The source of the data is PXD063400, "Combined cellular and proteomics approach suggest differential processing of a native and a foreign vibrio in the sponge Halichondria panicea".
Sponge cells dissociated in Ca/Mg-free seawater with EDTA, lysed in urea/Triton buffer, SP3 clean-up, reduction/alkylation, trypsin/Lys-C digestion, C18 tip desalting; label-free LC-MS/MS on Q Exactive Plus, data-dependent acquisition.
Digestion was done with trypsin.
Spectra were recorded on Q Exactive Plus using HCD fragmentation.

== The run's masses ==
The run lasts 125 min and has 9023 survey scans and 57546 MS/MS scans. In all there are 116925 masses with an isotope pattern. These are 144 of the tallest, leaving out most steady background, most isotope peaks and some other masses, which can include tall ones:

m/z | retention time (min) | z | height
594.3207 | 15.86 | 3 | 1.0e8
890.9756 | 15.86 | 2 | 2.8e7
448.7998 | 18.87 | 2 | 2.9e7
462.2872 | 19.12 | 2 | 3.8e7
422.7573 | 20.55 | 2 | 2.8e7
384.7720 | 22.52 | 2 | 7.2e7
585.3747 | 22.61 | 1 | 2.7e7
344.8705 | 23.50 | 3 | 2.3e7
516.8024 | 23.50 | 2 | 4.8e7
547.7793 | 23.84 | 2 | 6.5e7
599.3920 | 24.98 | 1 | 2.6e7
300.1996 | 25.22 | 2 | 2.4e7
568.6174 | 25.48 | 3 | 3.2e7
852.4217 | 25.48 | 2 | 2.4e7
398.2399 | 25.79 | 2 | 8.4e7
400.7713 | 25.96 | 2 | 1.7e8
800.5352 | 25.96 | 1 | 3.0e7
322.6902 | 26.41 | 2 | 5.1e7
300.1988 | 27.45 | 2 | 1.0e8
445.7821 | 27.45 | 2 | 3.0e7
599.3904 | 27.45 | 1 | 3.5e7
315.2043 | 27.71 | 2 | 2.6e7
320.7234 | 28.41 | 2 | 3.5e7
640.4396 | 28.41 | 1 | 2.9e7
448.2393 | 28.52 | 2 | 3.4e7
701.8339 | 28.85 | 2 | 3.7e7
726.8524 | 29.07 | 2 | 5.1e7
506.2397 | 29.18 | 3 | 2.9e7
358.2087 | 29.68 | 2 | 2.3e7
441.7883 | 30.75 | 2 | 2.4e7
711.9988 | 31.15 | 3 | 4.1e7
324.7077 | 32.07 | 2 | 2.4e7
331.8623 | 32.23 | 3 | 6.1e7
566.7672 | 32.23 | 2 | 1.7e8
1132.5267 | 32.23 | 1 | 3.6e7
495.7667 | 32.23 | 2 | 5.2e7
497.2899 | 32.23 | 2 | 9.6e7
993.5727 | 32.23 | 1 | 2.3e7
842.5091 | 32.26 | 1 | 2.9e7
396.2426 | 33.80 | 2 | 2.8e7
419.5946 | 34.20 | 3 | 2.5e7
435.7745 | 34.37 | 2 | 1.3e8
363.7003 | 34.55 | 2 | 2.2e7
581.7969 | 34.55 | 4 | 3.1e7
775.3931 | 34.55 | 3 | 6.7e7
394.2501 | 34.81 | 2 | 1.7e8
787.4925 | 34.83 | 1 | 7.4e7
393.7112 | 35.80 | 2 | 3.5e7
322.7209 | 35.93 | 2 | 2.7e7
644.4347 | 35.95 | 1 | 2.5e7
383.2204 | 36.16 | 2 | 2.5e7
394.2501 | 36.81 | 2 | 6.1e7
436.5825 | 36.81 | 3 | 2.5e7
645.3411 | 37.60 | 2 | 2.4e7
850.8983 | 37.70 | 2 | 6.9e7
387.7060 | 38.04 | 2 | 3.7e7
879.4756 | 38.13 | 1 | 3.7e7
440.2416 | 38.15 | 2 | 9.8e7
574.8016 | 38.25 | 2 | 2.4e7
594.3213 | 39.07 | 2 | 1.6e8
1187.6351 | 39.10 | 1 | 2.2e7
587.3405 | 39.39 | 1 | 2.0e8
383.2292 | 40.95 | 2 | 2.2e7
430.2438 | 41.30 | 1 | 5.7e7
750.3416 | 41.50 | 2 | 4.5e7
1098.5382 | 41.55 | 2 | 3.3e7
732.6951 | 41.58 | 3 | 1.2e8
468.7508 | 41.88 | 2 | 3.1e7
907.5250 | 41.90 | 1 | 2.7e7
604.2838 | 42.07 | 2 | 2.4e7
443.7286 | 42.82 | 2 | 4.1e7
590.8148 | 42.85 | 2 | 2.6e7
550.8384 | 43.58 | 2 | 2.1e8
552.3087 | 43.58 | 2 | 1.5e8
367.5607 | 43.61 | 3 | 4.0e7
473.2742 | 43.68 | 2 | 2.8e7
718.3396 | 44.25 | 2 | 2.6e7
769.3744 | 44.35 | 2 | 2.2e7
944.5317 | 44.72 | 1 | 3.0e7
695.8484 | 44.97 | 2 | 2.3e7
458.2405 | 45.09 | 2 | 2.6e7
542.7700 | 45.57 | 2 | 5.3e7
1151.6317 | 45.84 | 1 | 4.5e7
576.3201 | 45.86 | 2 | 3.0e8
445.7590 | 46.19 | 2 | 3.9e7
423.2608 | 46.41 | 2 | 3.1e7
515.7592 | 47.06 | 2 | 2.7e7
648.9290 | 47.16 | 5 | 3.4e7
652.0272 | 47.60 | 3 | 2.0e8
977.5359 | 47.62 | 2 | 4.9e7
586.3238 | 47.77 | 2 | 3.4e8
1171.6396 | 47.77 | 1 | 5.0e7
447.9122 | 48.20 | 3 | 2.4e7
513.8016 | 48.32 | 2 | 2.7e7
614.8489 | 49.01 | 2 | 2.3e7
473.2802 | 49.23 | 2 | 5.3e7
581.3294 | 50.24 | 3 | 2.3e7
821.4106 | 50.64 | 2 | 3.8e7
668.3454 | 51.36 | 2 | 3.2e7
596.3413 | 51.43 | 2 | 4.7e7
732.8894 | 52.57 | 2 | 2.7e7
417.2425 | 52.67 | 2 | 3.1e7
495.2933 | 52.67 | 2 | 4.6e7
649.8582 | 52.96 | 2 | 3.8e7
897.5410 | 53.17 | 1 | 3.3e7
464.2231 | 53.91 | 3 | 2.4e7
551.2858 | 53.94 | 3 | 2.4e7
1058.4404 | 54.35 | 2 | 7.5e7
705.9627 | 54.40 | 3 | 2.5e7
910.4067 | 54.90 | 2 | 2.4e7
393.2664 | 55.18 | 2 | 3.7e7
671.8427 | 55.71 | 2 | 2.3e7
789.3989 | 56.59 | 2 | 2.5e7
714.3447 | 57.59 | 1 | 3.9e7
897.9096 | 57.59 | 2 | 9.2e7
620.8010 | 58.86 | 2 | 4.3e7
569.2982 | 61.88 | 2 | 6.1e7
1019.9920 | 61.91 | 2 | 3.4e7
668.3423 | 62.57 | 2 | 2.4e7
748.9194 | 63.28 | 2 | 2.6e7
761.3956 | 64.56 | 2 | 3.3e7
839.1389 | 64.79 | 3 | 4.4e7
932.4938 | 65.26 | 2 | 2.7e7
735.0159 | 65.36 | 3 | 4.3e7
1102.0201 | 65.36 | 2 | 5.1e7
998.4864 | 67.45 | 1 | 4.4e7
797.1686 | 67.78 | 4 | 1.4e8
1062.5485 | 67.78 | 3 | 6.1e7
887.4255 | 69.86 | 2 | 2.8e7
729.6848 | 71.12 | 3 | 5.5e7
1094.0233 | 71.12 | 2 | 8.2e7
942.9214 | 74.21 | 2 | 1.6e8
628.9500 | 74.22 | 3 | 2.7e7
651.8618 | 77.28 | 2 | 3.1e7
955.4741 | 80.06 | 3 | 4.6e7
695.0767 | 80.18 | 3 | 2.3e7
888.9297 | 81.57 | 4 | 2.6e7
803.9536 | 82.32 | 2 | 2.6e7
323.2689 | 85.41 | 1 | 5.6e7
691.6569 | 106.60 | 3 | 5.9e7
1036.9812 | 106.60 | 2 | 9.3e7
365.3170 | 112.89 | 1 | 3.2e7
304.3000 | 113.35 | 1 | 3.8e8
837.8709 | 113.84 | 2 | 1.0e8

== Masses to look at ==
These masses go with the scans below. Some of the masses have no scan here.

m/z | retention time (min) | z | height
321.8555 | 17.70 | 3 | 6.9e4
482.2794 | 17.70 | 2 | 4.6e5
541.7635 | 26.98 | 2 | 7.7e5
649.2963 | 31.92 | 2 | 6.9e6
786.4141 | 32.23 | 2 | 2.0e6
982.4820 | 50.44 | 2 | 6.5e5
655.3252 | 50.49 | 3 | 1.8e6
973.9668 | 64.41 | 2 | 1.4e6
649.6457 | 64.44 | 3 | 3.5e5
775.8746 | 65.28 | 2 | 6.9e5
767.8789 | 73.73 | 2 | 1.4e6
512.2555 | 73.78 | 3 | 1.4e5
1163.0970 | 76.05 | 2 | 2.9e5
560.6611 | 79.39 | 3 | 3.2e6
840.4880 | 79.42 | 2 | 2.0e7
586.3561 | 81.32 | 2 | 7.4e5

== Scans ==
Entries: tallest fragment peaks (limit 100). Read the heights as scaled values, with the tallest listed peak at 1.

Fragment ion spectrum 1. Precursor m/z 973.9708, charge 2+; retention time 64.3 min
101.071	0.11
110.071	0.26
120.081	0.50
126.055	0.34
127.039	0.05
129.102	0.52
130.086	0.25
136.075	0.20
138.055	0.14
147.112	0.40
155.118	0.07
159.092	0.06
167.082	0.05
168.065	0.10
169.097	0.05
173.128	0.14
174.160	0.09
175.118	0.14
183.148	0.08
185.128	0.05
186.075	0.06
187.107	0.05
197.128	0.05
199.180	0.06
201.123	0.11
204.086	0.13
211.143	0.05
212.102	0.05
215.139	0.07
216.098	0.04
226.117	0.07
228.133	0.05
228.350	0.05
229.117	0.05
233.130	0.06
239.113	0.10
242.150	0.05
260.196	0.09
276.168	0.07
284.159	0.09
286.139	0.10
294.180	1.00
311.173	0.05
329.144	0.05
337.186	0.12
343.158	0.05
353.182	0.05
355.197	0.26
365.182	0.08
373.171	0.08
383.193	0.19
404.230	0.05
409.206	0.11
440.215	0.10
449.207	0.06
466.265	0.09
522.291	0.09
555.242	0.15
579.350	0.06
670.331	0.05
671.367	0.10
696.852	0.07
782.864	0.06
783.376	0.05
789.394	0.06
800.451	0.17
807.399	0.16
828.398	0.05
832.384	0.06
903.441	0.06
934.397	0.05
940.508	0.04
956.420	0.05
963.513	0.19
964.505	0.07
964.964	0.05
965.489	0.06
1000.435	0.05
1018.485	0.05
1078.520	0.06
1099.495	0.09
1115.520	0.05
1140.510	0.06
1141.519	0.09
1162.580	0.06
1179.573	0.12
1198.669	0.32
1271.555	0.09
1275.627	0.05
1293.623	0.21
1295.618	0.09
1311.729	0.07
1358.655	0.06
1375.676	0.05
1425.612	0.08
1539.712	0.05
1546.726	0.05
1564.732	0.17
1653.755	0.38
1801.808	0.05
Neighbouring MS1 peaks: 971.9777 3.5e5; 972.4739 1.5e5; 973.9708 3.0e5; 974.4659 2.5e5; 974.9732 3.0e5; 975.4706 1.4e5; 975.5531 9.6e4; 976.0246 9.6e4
Peptide: [Gln->pyro-Glu]-QATVGDVNTDRPGMLDFK - confident
Fragment matches: 147.112 y1, 294.180 y2, 409.206 y3, 522.291 y4, 807.399 y7, 963.513 y8, 1078.520 y9, 1179.573 y10, 1293.623 y11, 696.852 y12^2+, 1564.732 y14, 782.864 y14^2+, 383.193 b4, 440.215 b5, 555.242 b6, 1140.510 b11, 1653.755 b16, 129.102 y1-H2O, 130.086 y1-NH3, 276.168 y2-H2O, 789.394 y7-H2O, 1275.627 y11-H2O, 1375.676 y12-NH3, 1546.726 y14-H2O, 365.182 b4-H2O, 355.197 a4, 964.964 precursor-H2O^2+, 173.128 internal TV-CO, 201.123 internal TV, 216.098 internal NT, 229.117 internal LD, 329.144 internal DVN, 373.171 internal TVGD, 101.071 imm Q, 120.081 imm F, 1141.519 b11 M+1

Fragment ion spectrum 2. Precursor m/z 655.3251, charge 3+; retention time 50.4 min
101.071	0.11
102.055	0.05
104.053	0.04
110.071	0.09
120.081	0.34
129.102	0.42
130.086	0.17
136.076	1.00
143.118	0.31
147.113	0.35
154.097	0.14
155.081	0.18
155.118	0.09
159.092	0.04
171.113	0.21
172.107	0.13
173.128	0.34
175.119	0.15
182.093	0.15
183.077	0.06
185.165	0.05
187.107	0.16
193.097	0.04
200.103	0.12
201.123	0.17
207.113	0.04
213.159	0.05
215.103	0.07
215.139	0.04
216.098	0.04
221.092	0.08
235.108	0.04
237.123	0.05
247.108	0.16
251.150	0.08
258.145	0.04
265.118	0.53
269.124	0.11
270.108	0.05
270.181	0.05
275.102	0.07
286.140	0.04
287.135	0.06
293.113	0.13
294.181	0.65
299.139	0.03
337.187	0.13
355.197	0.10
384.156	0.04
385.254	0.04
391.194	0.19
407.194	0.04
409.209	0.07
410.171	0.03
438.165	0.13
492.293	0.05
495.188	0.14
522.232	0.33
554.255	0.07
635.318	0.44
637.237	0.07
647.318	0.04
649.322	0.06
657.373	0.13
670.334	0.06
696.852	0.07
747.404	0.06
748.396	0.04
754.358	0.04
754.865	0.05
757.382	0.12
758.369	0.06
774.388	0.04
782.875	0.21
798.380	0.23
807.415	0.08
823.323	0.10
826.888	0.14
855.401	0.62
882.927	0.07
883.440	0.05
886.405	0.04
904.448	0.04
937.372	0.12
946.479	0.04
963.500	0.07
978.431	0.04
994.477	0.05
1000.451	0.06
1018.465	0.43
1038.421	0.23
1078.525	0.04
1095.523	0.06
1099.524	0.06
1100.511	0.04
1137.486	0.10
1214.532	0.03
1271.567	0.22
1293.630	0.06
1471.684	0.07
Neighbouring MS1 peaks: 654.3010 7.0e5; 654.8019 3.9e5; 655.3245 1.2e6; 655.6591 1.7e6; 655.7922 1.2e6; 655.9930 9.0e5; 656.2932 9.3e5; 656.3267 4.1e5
Compared with scan 1, this peptide measures about 17.03 Da heavier. The peaks in common include that scan's y2, y3, y7, y8, y9, y11, y12^2+ and y14^2+.
Peptide: QATVGDVNTDRPGMLDFK - confident
Fragment matches: 147.113 y1, 294.181 y2, 409.209 y3, 807.415 y7, 963.500 y8, 1078.525 y9, 1293.630 y11, 647.318 y11^2+, 696.852 y12^2+, 754.358 y13^2+, 782.875 y14^2+, 882.927 y16^2+, 200.103 b2, 129.102 y1-H2O, 130.086 y1-NH3, 391.194 y3-H2O, 635.318 y5-H2O, 946.479 y8-NH3, 182.093 b2-H2O, 183.077 b2-NH3, 554.255 b6-H2O, 826.888 b16-H2O^2+, 101.071 a1, 172.107 a2, 649.322 precursor-H2O^3+, 258.145 internal TVG, 104.053 imm M, 120.081 imm F, 754.865 y13^2+ M+1

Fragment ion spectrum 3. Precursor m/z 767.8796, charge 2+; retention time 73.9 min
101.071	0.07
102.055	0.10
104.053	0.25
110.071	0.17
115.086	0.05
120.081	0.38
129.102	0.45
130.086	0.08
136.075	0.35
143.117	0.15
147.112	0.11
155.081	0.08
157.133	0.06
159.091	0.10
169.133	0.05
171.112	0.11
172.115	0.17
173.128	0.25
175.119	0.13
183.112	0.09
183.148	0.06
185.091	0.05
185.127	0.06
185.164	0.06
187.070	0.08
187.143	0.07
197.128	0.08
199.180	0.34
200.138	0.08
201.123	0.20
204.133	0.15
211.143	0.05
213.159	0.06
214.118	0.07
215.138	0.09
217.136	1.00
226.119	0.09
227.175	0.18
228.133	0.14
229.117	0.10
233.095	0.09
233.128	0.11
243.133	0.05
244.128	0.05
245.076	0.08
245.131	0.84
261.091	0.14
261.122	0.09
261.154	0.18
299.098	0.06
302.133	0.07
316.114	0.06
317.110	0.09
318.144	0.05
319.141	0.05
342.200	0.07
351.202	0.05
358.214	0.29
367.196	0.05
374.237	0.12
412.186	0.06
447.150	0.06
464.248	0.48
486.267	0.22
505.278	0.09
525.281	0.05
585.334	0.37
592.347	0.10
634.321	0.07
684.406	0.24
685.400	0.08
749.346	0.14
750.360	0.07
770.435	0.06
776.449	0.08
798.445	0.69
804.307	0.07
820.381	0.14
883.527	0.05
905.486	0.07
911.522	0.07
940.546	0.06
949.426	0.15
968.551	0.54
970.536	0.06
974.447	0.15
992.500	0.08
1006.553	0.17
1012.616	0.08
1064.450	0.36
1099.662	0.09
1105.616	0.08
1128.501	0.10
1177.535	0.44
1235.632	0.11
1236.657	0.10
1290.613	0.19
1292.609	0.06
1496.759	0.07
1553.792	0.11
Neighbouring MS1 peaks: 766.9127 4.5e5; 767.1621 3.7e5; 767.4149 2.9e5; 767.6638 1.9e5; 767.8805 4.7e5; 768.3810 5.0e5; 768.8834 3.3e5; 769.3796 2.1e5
Peptide: MLILDEADEMLNK - confident
Fragment matches: 147.112 y1, 261.154 y2, 374.237 y3, 505.278 y4, 634.321 y5, 749.346 y6, 820.381 y7, 949.426 y8, 1064.450 y9, 1177.535 y10, 1290.613 y11, 245.131 b2, 358.214 b3, 129.102 y1-H2O, 130.086 y1-NH3, 244.128 y2-NH3, 217.136 a2, 316.114 internal DEA, 342.200 internal ILD, 447.150 internal ADEM, 102.055 imm E, 104.053 imm M

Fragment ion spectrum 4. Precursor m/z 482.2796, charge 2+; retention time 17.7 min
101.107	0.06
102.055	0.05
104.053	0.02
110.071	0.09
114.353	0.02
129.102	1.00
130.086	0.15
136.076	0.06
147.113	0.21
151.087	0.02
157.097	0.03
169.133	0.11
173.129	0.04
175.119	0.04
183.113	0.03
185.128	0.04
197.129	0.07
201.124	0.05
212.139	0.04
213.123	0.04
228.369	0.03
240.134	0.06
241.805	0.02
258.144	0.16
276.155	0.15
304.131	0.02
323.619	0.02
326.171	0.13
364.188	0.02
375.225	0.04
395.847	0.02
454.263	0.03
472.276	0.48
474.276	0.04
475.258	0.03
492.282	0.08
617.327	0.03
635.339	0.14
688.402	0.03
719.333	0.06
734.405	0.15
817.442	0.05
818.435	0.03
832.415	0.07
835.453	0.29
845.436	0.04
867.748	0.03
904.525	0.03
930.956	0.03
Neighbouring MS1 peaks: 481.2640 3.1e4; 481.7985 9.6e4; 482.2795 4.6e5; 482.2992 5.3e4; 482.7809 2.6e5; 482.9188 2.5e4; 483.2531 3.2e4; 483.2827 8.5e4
Peptide: KTVYPVEK - confident
Fragment matches: 147.113 y1, 276.155 y2, 375.225 y3, 472.276 y4, 635.339 y5, 734.405 y6, 835.453 y7, 492.282 b4, 688.402 b6, 817.442 b7, 129.102 y1-H2O, 130.086 y1-NH3, 258.144 y2-H2O, 454.263 y4-H2O, 617.327 y5-H2O, 818.435 y7-NH3, 212.139 b2-H2O, 213.123 b2-NH3, 474.276 b4-H2O, 475.258 b4-NH3, 101.107 a1, 169.133 internal PV-CO, 173.129 internal TV-CO, 183.113 internal TV-H2O, 197.129 internal PV, 201.124 internal TV, 326.171 internal PVE, 364.188 internal TVY, 102.055 imm E, 136.076 imm Y

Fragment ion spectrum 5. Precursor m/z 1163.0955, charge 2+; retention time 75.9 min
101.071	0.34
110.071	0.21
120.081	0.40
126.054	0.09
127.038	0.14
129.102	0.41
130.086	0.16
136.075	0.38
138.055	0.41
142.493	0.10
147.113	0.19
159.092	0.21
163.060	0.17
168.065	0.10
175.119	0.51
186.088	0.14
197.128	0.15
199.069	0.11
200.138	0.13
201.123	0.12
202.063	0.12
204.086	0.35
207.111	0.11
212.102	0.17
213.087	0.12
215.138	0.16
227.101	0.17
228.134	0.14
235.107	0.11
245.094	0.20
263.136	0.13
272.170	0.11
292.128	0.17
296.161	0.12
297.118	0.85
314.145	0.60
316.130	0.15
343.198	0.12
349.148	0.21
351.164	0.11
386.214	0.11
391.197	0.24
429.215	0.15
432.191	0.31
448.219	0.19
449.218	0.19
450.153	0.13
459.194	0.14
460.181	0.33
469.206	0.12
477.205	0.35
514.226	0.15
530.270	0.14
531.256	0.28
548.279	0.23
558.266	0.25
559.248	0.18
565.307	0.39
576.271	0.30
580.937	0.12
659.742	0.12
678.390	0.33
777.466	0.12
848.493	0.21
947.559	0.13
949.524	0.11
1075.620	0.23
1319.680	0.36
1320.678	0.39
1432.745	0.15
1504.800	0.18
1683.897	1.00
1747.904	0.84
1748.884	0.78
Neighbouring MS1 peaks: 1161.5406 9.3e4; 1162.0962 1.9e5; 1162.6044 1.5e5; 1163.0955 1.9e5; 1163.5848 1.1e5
Peptide: QGQYVPM[Oxidation]AVEEQVAVIFSGVR as its M+2 isotope - confident
Fragment matches: 175.119 y1, 565.307 y5, 678.390 y6, 777.466 y7, 848.493 y8, 947.559 y9, 1075.620 y10, 1747.904 y16, 186.088 b2, 314.145 b3, 477.205 b4, 576.271 b5, 548.279 y5-NH3, 1683.897 y16-CH4SO, 297.118 b3-NH3, 459.194 b4-H2O, 460.181 b4-NH3, 558.266 b5-H2O, 559.248 b5-NH3, 101.071 a1, 197.128 internal VP, 200.138 internal QV-CO, 207.111 internal FS-CO, 228.134 internal QV, 235.107 internal FS, 245.094 internal PM[Oxidation], 263.136 internal YV, 292.128 internal QY, 316.130 internal PM[Oxidation]A, 349.148 internal GQY, 391.197 internal QYV, 448.219 internal GQYV, 120.081 imm F, 136.075 imm Y

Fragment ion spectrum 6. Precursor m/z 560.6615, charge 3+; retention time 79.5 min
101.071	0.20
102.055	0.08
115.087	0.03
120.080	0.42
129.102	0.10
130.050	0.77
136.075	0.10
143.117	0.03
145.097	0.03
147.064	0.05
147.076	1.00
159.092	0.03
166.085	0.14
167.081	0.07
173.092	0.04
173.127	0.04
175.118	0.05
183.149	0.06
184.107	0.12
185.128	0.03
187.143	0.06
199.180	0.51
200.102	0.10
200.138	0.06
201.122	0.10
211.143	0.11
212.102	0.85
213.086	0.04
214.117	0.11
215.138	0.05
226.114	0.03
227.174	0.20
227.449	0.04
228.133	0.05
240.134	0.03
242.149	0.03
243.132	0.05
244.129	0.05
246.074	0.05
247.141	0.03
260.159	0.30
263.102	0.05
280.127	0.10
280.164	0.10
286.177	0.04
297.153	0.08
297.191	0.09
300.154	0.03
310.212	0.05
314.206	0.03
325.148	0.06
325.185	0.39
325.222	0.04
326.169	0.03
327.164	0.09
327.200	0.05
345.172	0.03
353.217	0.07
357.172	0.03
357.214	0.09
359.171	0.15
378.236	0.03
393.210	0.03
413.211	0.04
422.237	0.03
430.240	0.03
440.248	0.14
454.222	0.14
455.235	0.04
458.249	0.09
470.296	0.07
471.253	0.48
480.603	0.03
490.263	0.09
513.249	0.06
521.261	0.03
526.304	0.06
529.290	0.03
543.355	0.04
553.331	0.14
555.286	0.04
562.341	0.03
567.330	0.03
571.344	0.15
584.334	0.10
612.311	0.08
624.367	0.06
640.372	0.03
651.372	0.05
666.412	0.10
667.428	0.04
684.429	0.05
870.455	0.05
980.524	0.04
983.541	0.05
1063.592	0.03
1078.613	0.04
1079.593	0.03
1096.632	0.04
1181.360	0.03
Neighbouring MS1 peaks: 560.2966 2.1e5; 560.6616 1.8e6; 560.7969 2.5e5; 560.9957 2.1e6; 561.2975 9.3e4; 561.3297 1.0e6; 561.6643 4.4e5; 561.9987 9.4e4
Peptide: LLSGVTIAQGGVLPNIQ - confident
Fragment matches: 147.076 y1, 260.159 y2, 471.253 y4, 584.334 y5, 227.174 b2, 314.206 b3, 470.296 b5, 571.344 b6, 684.429 b7, 1096.632 b12, 130.050 y1-NH3, 242.149 y2-H2O, 243.132 y2-NH3, 357.172 y3-NH3, 353.217 b4-H2O, 553.331 b6-H2O, 666.412 b7-H2O, 1078.613 b12-H2O, 199.180 a2, 173.127 internal LS-CO, 183.149 internal LP-CO, 184.107 internal PN-CO, 185.128 internal IA, 187.143 internal TI-CO, 200.102 internal AQ, 200.138 internal NI-CO, 201.122 internal LS, 211.143 internal LP, 212.102 internal PN, 214.117 internal GGV, 215.138 internal TI, 228.133 internal NI, 244.129 internal SGV, 286.177 internal TIA, 310.212 internal VLP, 325.185 internal LPN, 327.200 internal GGVL, 345.172 internal SGVT, 357.214 internal LSGV, 101.071 imm Q

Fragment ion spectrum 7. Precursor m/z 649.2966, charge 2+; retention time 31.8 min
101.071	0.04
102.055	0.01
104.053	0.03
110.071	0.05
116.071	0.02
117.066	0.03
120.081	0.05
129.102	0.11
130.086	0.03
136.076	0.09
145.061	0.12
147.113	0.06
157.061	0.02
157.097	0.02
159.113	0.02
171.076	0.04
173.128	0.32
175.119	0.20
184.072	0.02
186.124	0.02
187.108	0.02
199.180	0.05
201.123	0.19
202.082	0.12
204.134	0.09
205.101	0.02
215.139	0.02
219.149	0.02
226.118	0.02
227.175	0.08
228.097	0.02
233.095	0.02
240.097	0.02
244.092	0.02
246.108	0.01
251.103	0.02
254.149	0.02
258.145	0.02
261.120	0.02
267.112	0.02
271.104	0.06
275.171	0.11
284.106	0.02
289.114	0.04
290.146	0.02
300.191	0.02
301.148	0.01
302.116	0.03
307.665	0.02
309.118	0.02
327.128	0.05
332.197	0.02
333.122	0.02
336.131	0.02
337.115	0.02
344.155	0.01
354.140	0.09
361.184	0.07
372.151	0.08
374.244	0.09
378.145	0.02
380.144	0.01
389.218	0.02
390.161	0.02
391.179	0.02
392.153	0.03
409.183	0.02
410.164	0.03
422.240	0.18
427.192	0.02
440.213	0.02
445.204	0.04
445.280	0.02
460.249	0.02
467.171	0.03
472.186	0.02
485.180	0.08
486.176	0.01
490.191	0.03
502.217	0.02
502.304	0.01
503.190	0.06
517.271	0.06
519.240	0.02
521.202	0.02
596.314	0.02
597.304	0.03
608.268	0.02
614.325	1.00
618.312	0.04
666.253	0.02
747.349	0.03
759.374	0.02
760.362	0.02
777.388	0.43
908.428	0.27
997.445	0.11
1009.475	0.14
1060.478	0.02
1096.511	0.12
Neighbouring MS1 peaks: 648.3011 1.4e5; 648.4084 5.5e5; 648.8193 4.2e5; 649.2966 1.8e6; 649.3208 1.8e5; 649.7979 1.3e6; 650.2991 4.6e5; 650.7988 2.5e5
Peptide: SGGSTM[Oxidation]FPGLGDR - tentative; alternatively SGGSTMFP[Oxidation]GLGDR - doubtful
These differ only in where the modification sits.
Fragment matches for the first candidate: 175.119 y1, 290.146 y2, 460.249 y4, 517.271 y5, 614.325 y6, 307.665 y6^2+, 908.428 y8, 1009.475 y9, 1096.511 y10, 145.061 b2, 202.082 b3, 289.114 b4, 390.161 b5, 596.314 y6-H2O, 597.304 y6-NH3, 184.072 b3-H2O, 271.104 b4-H2O, 372.151 b5-H2O, 666.253 b7-H2O, 117.066 a2, 261.120 a4, 228.097 internal GST-H2O, 246.108 internal GST, 440.213 internal PGLGD, 104.053 imm M, 120.081 imm F

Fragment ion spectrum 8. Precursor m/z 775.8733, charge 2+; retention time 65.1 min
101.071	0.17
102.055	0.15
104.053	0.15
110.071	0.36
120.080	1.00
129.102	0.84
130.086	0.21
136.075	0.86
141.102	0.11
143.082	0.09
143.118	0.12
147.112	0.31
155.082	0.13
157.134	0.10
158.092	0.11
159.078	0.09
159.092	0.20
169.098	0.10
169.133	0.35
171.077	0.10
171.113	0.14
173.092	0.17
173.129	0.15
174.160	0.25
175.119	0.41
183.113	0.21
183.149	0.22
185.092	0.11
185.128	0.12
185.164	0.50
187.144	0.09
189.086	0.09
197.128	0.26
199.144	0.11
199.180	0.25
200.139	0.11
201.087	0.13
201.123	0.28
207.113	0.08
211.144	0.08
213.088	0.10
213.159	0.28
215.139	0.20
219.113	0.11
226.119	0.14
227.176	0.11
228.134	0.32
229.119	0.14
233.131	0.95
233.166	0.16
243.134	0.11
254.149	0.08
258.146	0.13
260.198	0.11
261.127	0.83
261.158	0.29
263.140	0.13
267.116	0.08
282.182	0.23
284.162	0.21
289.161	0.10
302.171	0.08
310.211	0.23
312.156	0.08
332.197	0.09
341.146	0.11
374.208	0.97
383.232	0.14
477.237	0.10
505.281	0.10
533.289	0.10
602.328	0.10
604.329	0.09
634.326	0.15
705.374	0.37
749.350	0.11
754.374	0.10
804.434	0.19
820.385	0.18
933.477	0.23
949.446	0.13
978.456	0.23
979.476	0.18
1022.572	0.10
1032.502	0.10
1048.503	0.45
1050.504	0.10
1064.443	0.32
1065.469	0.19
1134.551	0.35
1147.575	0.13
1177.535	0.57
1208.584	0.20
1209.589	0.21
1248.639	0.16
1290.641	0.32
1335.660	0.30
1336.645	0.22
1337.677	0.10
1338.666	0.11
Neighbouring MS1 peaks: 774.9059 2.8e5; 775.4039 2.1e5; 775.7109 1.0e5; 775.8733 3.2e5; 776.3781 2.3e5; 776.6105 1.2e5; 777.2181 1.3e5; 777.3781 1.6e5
Relative to scan 3, the neutral mass is about 15.99 Da heavier. Recurring here: scan 3's y4, y5, y6, y7, y8, y9, y10 and y11. Shifted by that mass: scan 3's b3 to 374.208.
Peptide: M[Oxidation]LILDEADEMLNK - confident
Fragment matches: 147.112 y1, 261.158 y2, 505.281 y4, 634.326 y5, 749.350 y6, 820.385 y7, 949.446 y8, 1064.443 y9, 1177.535 y10, 1290.641 y11, 261.127 b2, 374.208 b3, 602.328 b5, 129.102 y1-H2O, 130.086 y1-NH3, 197.128 b2-CH4SO, 310.211 b3-CH4SO, 233.131 a2, 102.055 imm E, 104.053 imm M

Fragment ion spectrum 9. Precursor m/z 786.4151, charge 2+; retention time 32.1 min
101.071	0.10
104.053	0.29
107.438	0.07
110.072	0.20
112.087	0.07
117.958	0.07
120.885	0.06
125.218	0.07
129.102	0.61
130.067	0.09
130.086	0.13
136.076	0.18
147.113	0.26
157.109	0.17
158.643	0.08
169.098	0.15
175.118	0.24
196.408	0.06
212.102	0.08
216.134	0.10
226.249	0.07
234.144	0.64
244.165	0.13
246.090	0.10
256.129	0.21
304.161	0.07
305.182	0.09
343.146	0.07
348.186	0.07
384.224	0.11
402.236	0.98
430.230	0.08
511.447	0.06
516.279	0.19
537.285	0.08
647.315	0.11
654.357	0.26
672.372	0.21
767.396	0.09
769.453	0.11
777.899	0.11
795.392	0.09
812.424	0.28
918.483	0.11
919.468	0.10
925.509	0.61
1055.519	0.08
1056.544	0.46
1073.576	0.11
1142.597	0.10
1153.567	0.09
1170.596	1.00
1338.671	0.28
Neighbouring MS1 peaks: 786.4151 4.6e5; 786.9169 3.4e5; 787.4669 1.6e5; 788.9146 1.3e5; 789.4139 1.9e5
Peptide: RPISAESAIMNPASK - confident
Fragment matches: 147.113 y1, 234.144 y2, 305.182 y3, 402.236 y4, 516.279 y5, 647.315 y6, 918.483 y9, 654.357 b6, 812.424 b8, 925.509 b9, 1056.544 b10, 1170.596 b11, 1338.671 b13, 129.102 y1-H2O, 130.086 y1-NH3, 216.134 y2-H2O, 384.224 y4-H2O, 795.392 b8-NH3, 1153.567 b11-NH3, 1142.597 a11, 777.899 precursor-NH3^2+, 169.098 internal PA, 212.102 internal NP, 246.090 internal MN, 256.129 internal PAS, 343.146 internal MNP, 104.053 imm M, 112.087 imm R-NH3

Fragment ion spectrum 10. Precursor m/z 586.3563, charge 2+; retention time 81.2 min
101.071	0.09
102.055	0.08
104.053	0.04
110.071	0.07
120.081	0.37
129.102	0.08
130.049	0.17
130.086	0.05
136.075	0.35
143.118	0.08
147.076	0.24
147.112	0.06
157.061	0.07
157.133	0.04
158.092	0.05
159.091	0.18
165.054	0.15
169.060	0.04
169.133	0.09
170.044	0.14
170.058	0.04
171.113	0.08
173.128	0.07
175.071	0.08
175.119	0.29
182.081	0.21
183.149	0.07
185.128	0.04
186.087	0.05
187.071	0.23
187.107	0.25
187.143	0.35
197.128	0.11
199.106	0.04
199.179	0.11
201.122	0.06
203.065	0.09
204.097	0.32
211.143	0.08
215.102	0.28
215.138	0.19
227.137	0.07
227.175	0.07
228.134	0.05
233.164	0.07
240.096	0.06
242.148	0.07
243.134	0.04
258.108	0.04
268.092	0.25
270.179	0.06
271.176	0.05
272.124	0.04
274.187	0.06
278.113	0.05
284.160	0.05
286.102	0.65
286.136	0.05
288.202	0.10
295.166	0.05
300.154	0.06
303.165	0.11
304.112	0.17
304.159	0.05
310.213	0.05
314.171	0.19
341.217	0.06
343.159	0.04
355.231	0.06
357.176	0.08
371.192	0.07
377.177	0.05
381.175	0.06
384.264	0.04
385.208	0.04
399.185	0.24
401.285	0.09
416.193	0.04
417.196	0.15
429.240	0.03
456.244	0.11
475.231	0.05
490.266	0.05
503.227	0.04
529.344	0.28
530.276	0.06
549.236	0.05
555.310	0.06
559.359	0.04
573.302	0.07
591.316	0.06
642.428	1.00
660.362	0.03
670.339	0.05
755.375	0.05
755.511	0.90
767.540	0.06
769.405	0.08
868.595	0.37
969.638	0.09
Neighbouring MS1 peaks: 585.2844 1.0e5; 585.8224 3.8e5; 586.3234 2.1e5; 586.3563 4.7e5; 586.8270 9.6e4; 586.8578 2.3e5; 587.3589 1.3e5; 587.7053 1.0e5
Peptide: DSTLILQLIR - tentative; alternatively DSTLILQLLR - tentative
These differ only by I and L, which have the same mass.
Fragment matches for the first candidate: 175.119 y1, 288.202 y2, 401.285 y3, 529.344 y4, 642.428 y5, 755.511 y6, 868.595 y7, 969.638 y8, 203.065 b2, 304.112 b3, 417.196 b4, 530.276 b5, 158.092 y1-NH3, 271.176 y2-NH3, 286.102 b3-H2O, 399.185 b4-H2O, 175.071 a2, 355.231 internal ILQ, 101.071 imm Q

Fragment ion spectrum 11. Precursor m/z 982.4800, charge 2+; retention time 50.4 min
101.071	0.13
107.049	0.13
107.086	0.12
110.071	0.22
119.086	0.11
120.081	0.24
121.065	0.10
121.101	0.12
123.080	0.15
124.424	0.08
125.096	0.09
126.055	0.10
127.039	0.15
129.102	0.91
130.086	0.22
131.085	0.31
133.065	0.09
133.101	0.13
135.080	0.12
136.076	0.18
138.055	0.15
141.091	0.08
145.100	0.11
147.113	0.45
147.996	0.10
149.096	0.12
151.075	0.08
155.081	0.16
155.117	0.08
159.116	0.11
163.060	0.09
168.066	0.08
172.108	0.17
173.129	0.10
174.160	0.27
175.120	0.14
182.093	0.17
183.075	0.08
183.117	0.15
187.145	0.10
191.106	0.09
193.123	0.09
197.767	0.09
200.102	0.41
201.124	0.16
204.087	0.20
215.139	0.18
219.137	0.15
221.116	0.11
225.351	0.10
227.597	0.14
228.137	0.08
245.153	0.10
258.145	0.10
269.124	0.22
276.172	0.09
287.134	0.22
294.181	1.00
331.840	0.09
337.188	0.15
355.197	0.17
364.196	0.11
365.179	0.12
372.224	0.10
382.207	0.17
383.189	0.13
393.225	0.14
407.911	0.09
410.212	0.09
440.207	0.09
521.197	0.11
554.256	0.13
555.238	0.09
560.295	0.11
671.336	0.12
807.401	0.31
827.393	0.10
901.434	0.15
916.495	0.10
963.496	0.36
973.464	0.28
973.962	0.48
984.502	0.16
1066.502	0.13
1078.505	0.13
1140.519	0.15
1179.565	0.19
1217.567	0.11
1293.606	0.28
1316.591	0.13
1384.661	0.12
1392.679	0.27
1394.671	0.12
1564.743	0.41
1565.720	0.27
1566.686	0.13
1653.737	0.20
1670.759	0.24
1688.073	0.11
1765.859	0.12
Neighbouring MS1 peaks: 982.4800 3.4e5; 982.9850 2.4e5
Same neutral mass as scan 2, at another charge and at about the same time. Recurring here: that scan's b2, y1, y2, y7, y8 and y11.
Peptide: QATVGDVNTDRPGMLDFK - confident
Fragment matches: 147.113 y1, 294.181 y2, 807.401 y7, 963.496 y8, 1179.565 y10, 1293.606 y11, 1392.679 y12, 1564.743 y14, 200.102 b2, 671.336 b7, 1670.759 b16, 129.102 y1-H2O, 130.086 y1-NH3, 182.093 b2-H2O, 183.075 b2-NH3, 382.207 b4-H2O, 383.189 b4-NH3, 440.207 b5-NH3, 554.256 b6-H2O, 555.238 b6-NH3, 1140.519 b11-NH3, 1653.737 b16-NH3, 827.393 b16-NH3^2+, 101.071 a1, 172.108 a2, 973.464 precursor-H2O^2+, 973.962 precursor-NH3^2+, 155.081 internal PG, 258.145 internal TVG, 120.081 imm F

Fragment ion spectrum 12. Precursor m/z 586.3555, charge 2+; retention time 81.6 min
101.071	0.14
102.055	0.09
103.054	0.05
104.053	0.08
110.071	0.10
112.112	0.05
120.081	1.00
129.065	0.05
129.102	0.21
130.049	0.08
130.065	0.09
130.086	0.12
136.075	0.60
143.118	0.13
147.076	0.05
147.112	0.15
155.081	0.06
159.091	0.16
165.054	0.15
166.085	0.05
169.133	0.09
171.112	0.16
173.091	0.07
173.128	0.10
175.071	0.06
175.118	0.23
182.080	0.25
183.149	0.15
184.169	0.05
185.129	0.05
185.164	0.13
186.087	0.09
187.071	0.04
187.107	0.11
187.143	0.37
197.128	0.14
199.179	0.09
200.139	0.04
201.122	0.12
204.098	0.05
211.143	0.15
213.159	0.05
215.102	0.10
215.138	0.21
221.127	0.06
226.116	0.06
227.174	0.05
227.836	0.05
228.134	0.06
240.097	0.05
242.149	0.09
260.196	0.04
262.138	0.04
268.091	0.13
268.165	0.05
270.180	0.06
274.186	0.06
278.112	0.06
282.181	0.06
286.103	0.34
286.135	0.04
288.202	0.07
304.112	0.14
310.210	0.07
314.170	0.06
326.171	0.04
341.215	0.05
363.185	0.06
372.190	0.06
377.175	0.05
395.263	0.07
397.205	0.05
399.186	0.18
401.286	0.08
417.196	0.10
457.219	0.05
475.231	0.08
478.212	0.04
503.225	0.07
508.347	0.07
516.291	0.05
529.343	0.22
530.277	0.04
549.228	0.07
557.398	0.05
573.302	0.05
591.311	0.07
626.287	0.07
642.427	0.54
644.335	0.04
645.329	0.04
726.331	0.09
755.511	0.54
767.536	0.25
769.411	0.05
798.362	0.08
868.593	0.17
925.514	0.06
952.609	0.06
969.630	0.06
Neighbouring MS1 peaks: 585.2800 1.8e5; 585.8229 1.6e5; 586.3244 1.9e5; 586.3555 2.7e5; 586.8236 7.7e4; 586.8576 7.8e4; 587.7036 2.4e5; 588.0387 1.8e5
Peptide: DSTLILQLIR - tentative; alternatively DSTLILQLLR - tentative
These differ only by I and L, which have the same mass.
Fragment matches for the first candidate: 175.118 y1, 288.202 y2, 401.286 y3, 529.343 y4, 642.427 y5, 755.511 y6, 868.593 y7, 304.112 b3, 417.196 b4, 530.277 b5, 952.609 y8-NH3, 286.103 b3-H2O, 399.186 b4-H2O, 175.071 a2, 101.071 imm Q

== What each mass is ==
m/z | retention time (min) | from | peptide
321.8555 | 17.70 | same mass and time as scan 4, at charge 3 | KTVYPVEK
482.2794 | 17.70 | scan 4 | KTVYPVEK
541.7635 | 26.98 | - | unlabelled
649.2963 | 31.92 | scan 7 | SGGSTM[Oxidation]FPGLGDR (site uncertain)
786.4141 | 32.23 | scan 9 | RPISAESAIMNPASK
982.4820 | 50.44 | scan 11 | QATVGDVNTDRPGMLDFK
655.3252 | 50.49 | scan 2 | QATVGDVNTDRPGMLDFK
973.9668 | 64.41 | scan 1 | [Gln->pyro-Glu]-QATVGDVNTDRPGMLDFK
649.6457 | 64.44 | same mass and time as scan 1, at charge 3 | [Gln->pyro-Glu]-QATVGDVNTDRPGMLDFK
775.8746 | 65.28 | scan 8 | M[Oxidation]LILDEADEMLNK
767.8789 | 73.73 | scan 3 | MLILDEADEMLNK
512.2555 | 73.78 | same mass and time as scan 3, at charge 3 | MLILDEADEMLNK
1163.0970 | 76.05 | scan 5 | QGQYVPM[Oxidation]AVEEQVAVIFSGVR as its M+2 isotope
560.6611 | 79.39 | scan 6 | LLSGVTIAQGGVLPNIQ
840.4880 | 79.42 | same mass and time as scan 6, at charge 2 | LLSGVTIAQGGVLPNIQ
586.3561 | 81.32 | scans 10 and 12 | DSTLILQLIR (I or L uncertain)